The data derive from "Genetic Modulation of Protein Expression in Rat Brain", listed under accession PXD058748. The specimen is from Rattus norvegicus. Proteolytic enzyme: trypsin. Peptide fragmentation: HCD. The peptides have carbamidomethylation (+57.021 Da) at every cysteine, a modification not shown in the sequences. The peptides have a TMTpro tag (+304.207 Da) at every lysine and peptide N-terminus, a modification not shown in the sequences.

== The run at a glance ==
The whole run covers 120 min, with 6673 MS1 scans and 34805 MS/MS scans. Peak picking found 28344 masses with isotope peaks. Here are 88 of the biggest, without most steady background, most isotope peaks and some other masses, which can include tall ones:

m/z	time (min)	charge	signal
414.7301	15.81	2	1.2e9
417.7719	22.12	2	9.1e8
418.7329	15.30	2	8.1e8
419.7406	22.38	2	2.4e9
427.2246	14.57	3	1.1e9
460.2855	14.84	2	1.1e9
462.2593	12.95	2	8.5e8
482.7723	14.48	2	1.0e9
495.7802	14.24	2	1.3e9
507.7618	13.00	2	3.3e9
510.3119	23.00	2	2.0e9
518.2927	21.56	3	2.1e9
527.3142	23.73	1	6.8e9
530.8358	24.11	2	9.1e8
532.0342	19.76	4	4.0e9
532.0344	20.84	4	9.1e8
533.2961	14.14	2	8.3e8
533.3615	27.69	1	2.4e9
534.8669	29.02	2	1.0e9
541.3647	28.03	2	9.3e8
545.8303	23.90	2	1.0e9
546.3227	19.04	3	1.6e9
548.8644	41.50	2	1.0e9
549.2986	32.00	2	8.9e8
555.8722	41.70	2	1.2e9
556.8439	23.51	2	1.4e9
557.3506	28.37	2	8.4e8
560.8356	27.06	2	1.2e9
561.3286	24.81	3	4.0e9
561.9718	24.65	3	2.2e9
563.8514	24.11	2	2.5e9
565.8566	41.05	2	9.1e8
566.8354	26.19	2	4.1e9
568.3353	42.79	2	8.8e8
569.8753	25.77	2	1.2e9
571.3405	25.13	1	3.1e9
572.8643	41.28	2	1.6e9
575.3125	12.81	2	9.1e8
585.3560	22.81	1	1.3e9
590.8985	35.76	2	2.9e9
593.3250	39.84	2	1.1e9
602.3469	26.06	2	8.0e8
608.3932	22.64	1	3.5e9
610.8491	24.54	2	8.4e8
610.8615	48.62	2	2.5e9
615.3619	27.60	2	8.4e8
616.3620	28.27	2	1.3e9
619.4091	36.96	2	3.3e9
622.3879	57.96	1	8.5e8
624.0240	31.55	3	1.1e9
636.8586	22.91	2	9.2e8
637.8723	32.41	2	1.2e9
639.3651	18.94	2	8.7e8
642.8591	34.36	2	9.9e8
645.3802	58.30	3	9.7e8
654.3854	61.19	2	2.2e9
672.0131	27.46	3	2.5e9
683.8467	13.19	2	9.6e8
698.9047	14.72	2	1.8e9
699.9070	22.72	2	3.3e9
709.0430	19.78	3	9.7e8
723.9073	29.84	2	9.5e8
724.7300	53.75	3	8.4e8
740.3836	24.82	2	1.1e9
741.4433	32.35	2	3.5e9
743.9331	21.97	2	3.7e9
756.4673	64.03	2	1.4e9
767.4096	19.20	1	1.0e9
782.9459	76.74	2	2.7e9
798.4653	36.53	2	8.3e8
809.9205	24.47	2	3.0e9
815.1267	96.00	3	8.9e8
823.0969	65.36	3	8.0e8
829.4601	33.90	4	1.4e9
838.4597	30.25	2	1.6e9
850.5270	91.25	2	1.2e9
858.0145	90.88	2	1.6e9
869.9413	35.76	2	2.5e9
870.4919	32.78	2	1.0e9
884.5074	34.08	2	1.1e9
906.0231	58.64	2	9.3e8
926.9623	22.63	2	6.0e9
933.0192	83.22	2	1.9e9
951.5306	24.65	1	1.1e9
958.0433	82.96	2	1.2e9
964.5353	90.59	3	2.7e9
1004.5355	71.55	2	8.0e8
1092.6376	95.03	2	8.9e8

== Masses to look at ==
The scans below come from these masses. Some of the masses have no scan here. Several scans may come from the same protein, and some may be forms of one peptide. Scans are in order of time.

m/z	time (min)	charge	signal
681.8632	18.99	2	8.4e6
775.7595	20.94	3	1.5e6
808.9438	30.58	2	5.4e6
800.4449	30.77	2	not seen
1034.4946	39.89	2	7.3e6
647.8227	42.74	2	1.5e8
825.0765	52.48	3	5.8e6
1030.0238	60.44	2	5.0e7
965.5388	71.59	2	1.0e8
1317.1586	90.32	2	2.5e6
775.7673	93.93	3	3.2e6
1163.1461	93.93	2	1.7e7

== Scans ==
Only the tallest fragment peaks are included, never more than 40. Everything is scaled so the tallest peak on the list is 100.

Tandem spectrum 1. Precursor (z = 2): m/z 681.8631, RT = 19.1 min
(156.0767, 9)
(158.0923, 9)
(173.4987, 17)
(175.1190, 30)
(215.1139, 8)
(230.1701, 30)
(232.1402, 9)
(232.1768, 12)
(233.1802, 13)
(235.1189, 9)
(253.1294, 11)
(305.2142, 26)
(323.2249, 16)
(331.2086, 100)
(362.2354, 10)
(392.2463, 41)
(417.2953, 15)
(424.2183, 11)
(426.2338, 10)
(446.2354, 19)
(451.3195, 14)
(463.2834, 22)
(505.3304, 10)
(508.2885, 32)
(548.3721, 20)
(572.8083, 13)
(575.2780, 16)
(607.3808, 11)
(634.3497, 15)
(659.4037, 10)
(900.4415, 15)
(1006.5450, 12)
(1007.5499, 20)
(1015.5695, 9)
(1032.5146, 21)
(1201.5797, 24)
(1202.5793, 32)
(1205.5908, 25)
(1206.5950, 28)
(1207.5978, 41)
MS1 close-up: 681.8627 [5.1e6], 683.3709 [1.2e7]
Identified fragments: 331.2086 -> y3 | 175.1190 -> y1 | 305.2142 -> intact tag | 463.2834 -> b2 | 1032.5146 -> b7 | 446.2354 -> y4 | 575.2780 -> y5 | 900.4415 -> y8 | 362.2354 -> b1 | 659.4037 -> b4 | 232.1402 -> y2 | 158.0923 -> y1-NH3 | 215.1139 -> y2-NH3
Rank 1: GTPVEEDVGR (confidence 0.99)

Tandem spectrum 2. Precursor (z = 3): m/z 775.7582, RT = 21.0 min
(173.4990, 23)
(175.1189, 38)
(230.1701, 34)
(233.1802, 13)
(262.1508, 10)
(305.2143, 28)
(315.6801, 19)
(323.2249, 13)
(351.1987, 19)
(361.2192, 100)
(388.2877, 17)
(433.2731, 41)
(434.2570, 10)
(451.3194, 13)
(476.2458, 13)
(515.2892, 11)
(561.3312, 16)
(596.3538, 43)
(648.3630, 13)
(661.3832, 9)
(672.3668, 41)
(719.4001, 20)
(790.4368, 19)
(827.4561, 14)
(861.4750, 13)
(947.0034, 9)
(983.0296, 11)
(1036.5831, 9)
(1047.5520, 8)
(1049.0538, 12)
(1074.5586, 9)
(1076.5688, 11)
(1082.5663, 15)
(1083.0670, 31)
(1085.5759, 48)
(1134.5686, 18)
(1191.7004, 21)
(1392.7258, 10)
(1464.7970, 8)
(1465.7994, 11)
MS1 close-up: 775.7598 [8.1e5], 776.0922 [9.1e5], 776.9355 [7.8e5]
Identified fragments: 361.2192 -> y3 | 596.3538 -> y8++ | 433.2731 -> b1 | 672.3668 -> y6 | 175.1189 -> y1 | 305.2143 -> intact tag | 1191.7004 -> y8 | 719.4001 -> b4 | 790.4368 -> b5 | 1134.5686 -> b9 | 561.3312 -> b2 | 827.4561 -> b11++ | 476.2458 -> y4 | 648.3630 -> b3 | 861.4750 -> b6 | 983.0296 -> b14++ | 1465.7994 -> y11 iso1 | 262.1508 -> y2 | 947.0034 -> y16++ | 1464.7970 -> y11
Rank 1: QQSAAASADSKPVDVSR (confidence 0.99)

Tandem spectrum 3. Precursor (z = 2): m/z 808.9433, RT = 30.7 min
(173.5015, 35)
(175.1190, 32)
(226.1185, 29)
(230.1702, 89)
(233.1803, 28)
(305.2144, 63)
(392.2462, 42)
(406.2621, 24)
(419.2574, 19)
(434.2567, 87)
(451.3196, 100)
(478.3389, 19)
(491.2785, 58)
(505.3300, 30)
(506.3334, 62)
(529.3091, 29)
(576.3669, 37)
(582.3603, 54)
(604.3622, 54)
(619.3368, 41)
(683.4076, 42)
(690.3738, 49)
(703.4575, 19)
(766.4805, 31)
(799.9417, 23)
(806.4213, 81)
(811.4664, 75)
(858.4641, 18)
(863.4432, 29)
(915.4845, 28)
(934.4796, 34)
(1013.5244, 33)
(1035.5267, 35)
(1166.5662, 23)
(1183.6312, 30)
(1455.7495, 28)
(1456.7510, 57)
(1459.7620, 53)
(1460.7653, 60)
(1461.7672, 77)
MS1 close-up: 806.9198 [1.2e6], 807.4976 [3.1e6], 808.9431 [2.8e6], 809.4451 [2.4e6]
Identified fragments: 451.3196 -> y1 | 434.2567 -> b1 | 806.4213 -> b5 | 811.4664 -> y5 | 305.2144 -> intact tag | 491.2785 -> b2 | 604.3622 -> b3 | 582.3603 -> y2 | 683.4076 -> y3 | 576.3669 -> a3 | 1035.5267 -> b8 | 934.4796 -> b7 | 1013.5244 -> y7 | 1183.6312 -> y9 | 863.4432 -> b6 | 406.2621 -> a1 | 799.9417 -> prec-H2O++ | 1166.5662 -> b9
Rank 1: EGISDGATMK (confidence 0.99)

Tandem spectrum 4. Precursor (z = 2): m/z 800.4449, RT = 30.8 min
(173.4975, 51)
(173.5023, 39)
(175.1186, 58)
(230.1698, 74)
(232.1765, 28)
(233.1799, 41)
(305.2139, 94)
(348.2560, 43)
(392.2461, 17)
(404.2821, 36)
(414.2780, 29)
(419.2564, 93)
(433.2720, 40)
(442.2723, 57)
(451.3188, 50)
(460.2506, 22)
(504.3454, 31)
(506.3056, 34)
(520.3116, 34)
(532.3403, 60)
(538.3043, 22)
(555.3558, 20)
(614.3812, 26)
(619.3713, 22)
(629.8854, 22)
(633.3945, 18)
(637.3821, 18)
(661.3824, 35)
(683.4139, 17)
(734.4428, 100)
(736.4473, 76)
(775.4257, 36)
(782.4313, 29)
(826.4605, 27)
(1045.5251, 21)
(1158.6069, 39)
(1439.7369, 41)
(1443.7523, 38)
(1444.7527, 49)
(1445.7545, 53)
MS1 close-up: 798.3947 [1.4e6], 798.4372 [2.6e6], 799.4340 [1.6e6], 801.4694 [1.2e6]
Identified fragments: 305.2139 -> intact tag | 175.1186 -> y1 | 442.2723 -> b1 | 1158.6069 -> y10 | 414.2780 -> a1 | 460.2506 -> y4 | 1045.5251 -> y9 | 555.3558 -> b2 | 683.4139 -> b3
Rank 1: HLQISQEIGDR (confidence 0.99)

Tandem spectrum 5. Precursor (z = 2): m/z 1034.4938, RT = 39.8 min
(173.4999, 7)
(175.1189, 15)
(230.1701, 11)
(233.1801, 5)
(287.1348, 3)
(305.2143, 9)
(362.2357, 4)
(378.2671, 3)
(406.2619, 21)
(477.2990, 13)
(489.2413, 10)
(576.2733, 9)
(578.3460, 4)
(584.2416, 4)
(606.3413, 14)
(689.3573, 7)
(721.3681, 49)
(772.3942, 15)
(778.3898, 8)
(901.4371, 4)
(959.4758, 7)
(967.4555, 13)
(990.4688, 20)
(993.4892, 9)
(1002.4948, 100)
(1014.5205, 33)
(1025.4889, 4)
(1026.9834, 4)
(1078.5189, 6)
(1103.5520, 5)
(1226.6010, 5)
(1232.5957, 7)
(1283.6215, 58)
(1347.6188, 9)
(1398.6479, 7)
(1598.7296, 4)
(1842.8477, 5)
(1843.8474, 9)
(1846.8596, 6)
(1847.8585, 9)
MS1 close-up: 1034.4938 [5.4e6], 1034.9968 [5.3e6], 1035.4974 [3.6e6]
Identified fragments: 1002.4948 -> prec-CH4SO++ | 1283.6215 -> y12-CH4SO | 721.3681 -> b4 | 1014.5205 -> y9-CH4SO | 406.2619 -> b1 | 990.4688 -> b7 | 772.3942 -> y7-CH4SO | 175.1189 -> y1 | 606.3413 -> b3 | 477.2990 -> b2 | 489.2413 -> y4 | 576.2733 -> y5 | 1347.6188 -> y12 | 305.2143 -> intact tag | 778.3898 -> b5 | 1232.5957 -> b9 | 689.3573 -> y6 | 1398.6479 -> y13-CH4SO | 1078.5189 -> y9 | 1226.6010 -> y11-CH4SO | 1103.5520 -> b8 | 1598.7296 -> y15-CH4SO | 1025.4889 -> prec-H2O++ | 901.4371 -> y8-CH4SO | 578.3460 -> a3 | 378.2671 -> a1 | 287.1348 -> y2-NH3
Rank 1: TAEDGPDLEM[Oxidation]LSGQER (confidence 0.99)

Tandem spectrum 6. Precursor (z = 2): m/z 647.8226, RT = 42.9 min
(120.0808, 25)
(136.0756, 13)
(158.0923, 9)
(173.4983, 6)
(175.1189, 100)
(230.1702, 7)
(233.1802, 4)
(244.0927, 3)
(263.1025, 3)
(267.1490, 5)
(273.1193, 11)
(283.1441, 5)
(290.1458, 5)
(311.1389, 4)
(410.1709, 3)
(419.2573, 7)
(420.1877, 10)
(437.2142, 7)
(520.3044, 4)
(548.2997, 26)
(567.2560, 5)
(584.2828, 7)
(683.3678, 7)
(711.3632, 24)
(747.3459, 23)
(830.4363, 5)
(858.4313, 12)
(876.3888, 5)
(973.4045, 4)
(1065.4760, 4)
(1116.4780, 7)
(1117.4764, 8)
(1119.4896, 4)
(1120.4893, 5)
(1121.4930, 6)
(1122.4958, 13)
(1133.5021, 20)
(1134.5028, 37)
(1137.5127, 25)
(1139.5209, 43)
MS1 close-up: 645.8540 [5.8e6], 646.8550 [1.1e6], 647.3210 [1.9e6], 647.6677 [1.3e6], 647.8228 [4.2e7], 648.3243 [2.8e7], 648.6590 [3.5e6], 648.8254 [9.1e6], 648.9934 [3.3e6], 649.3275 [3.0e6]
Identified fragments: 175.1189 -> y1 | 548.2997 -> b2 | 120.0808 -> F immonium | 711.3632 -> b3 | 747.3459 -> y5 | 136.0756 -> Y immonium | 858.4313 -> b4 | 273.1193 -> y2-NH3 | 420.1877 -> y3-NH3 | 158.0923 -> y1-NH3 | 419.2573 -> b1 | 683.3678 -> a3 | 437.2142 -> y3 | 584.2828 -> y4 | 290.1458 -> y2 | 567.2560 -> y4-NH3 | 283.1441 -> internal YF-CO | 830.4363 -> a4 | 876.3888 -> y6 | 311.1389 -> internal YF | 520.3044 -> a2 | 263.1025 -> internal FD | 410.1709 -> internal FFD
Rank 1: NEYFFDR (confidence 0.99)

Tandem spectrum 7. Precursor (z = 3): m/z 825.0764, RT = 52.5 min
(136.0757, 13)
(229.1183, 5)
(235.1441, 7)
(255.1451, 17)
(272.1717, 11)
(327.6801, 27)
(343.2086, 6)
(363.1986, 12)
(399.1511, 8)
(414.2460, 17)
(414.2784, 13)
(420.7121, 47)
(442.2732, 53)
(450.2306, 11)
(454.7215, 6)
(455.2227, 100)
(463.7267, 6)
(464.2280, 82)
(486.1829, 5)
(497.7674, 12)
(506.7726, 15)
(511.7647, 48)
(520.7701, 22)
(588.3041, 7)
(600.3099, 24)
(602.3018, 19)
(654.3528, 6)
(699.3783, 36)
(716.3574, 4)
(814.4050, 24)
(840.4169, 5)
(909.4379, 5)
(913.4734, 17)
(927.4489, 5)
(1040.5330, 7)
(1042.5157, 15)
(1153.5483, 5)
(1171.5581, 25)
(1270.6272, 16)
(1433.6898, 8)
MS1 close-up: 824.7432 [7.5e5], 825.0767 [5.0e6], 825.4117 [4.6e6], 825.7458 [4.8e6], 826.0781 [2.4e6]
Identified fragments: 455.2227 -> b6-H2O++ | 464.2280 -> b6++ | 442.2732 -> b1 | 511.7647 -> b7-H2O++ | 420.7121 -> b5++ | 699.3783 -> y7 | 327.6801 -> b3++ | 1171.5581 -> y11 | 814.4050 -> y8 | 600.3099 -> y6 | 520.7701 -> b7++ | 602.3018 -> b8++ | 255.1451 -> y2-NH3 | 913.4734 -> y9 | 414.2460 -> y4 | 1270.6272 -> y12 | 1042.5157 -> y10 | 414.2784 -> a1 | 136.0757 -> Y immonium | 363.1986 -> b4++ | 272.1717 -> y2 | 1433.6898 -> y13 | 399.1511 -> internal PDAD | 1040.5330 -> b7 | 343.2086 -> y3 | 654.3528 -> b3 | 840.4169 -> b5 | 909.4379 -> b6-H2O | 486.1829 -> internal PDADS | 927.4489 -> b6 | 229.1183 -> internal VE | 1153.5483 -> y11-H2O | 716.3574 -> b10++
Rank 1: HPDADSLYVEEVDVGEAAPR (confidence 0.99)

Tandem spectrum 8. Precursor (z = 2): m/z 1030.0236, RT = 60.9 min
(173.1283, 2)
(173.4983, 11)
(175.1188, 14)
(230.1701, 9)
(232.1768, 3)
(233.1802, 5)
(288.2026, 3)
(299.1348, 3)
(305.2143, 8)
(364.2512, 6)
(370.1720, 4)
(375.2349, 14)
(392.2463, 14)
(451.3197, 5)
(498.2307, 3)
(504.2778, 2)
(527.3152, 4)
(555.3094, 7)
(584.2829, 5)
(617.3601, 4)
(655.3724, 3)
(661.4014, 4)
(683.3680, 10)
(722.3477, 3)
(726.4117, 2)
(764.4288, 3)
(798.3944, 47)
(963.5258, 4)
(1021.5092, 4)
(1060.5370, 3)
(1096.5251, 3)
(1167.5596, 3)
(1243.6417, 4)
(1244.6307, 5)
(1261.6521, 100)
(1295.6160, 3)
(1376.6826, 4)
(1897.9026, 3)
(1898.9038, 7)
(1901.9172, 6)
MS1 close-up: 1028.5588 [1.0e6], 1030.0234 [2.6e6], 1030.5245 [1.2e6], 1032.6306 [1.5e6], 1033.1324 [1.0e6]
Identified fragments: 1261.6521 -> y11 | 798.3944 -> b4 | 392.2463 -> b1 | 375.2349 -> y3 | 175.1188 -> y1 | 683.3680 -> b3 | 305.2143 -> intact tag | 555.3094 -> b2 | 364.2512 -> a1 | 1244.6307 -> y11-NH3 | 1021.5092 -> prec-NH3++ | 370.1720 -> internal PSNA | 1243.6417 -> y11-H2O | 527.3152 -> a2 | 1376.6826 -> y12 | 617.3601 -> y5 | 963.5258 -> y8 | 1060.5370 -> y9-NH3 | 764.4288 -> y6 | 498.2307 -> internal PSNAQ | 1295.6160 -> b9 | 1096.5251 -> b7 | 288.2026 -> y2 | 1167.5596 -> b8 | 655.3724 -> a3 | 299.1348 -> internal PSN | 504.2778 -> y4
Rank 1: SYQDPSNAQFLESIR (confidence 0.99)

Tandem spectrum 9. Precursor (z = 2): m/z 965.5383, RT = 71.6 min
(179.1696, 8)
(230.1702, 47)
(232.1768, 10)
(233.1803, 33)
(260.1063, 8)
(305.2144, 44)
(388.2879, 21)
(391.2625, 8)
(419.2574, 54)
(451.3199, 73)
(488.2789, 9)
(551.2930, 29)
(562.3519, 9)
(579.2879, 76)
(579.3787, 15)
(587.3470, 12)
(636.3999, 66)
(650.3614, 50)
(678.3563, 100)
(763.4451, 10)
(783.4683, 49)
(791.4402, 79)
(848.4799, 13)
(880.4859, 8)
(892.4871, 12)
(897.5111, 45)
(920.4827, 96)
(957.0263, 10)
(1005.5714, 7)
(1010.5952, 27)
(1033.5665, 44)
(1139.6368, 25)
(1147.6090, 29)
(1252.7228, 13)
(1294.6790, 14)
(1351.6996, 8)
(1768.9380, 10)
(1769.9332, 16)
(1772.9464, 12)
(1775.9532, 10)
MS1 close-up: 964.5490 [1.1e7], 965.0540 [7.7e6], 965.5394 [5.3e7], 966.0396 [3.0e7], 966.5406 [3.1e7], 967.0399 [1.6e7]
Identified fragments: 678.3563 -> b3 | 920.4827 -> b5 | 791.4402 -> b4 | 579.2879 -> b2 | 451.3199 -> y1 | 636.3999 -> y3 | 419.2574 -> b1 | 650.3614 -> a3 | 783.4683 -> y4 | 897.5111 -> y5 | 305.2144 -> intact tag | 1033.5665 -> b6 | 551.2930 -> a2 | 1147.6090 -> b7 | 1010.5952 -> y6 | 1139.6368 -> y7 | 579.3787 -> y2 | 1294.6790 -> b8 | 1252.7228 -> y8 | 892.4871 -> a5 | 763.4451 -> a4 | 957.0263 -> prec-NH3++ | 562.3519 -> y2-NH3 | 880.4859 -> y5-NH3 | 391.2625 -> a1 | 1351.6996 -> b9 | 260.1063 -> internal CV | 1005.5714 -> a6
Rank 1: NCVIELNFGQK (confidence 0.99)

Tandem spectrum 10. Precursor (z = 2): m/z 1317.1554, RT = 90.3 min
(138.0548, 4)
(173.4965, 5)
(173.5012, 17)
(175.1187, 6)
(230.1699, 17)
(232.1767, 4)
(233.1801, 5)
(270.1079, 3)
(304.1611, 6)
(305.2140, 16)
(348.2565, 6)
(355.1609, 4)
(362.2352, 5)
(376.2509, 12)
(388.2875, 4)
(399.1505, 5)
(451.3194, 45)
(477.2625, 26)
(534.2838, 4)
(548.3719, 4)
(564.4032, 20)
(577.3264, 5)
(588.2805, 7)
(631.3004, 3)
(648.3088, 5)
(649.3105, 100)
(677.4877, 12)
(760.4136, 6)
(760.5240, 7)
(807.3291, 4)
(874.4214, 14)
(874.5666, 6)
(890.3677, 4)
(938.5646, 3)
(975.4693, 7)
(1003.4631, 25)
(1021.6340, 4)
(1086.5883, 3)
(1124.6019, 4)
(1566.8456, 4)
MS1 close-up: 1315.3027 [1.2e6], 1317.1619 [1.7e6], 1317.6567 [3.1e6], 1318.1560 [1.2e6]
Identified fragments: 649.3105 -> b4 | 451.3194 -> y1 | 477.2625 -> b2 | 1003.4631 -> b7 | 564.4032 -> y2 | 305.2140 -> intact tag | 874.4214 -> b6 | 677.4877 -> y3 | 975.4693 -> a7 | 760.5240 -> y4-CH4SO | 874.5666 -> y5-CH4SO | 362.2352 -> b1 | 399.1505 -> internal EPGD | 355.1609 -> internal PQE | 534.2838 -> b3 | 1566.8456 -> y11-CH4SO | 1021.6340 -> y6-CH4SO | 270.1079 -> internal GDP | 631.3004 -> b4-H2O | 938.5646 -> y5
Rank 1: GDGDPQEPGDEFFNM[Oxidation]LIK (confidence 0.99)

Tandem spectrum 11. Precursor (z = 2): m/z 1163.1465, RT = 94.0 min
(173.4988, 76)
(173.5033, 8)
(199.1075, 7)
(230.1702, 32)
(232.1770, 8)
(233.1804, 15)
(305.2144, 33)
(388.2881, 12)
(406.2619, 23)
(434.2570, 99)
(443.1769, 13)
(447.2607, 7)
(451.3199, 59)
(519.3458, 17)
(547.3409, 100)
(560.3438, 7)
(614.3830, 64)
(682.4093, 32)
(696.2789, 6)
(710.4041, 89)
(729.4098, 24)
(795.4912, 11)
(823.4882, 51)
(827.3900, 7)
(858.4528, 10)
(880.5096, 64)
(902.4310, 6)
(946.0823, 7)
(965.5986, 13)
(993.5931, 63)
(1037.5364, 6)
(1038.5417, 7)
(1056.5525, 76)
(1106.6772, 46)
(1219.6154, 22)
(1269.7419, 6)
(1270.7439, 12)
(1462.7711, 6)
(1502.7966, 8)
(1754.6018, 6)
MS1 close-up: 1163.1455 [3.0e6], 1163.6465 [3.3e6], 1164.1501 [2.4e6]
Identified fragments: 547.3409 -> b2 | 434.2570 -> b1 | 710.4041 -> b3 | 1056.5525 -> y6 | 614.3830 -> y2 | 880.5096 -> b5 | 993.5931 -> b6 | 451.3199 -> y1 | 823.4882 -> b4 | 1106.6772 -> b7 | 305.2144 -> intact tag | 682.4093 -> a3 | 729.4098 -> y3 | 406.2619 -> a1 | 1219.6154 -> y7 | 519.3458 -> a2 | 443.1769 -> internal PTED | 965.5986 -> a6 | 795.4912 -> a4 | 858.4528 -> y4 | 1502.7966 -> y10 | 199.1075 -> internal PT | 447.2607 -> internal LYLG | 1038.5417 -> y6-H2O | 1269.7419 -> b8
Rank 1: ELYLGLLYPTEDYK (confidence 0.99)

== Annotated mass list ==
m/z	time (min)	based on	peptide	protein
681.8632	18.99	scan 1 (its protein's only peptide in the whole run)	GTPVEEDVGR	Slc38a7 (rests on one peptide)
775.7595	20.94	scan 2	QQSAAASADSKPVDVSR	Aimp1
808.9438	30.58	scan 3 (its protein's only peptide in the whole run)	EGISDGATMK	Akt2 (rests on one peptide)
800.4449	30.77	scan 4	HLQISQEIGDR	Gpsm1
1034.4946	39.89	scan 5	TAEDGPDLEM[Oxidation]LSGQER	Fkbp8
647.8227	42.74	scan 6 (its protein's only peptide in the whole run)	NEYFFDR	Kcna1 (or a close relative) (rests on one peptide)
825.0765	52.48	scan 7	HPDADSLYVEEVDVGEAAPR	Aimp1
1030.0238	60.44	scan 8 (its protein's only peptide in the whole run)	SYQDPSNAQFLESIR	Nsfl1c (rests on one peptide)
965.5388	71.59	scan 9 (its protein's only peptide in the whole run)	NCVIELNFGQK	Hnrnpul2 (rests on one peptide)
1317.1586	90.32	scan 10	GDGDPQEPGDEFFNM[Oxidation]LIK	Gpsm1
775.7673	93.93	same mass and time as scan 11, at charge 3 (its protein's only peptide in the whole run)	ELYLGLLYPTEDYK	Trappc2l (rests on one peptide)
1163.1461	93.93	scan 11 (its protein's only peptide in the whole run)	ELYLGLLYPTEDYK	Trappc2l (rests on one peptide)

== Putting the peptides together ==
- Scans 2 and 7: 2 peptides of Aminoacyl tRNA synthetase complex-interacting multifunctional protein 1 (Aimp1, Q4G079). These scans cover residues 147-163 and 177-196 of its 321 residues.
- Scans 4 and 10: 2 peptides of G-protein-signaling modulator 1 (Gpsm1, Q9R080). These scans cover residues 352-362 and 586-603 of its 673 residues.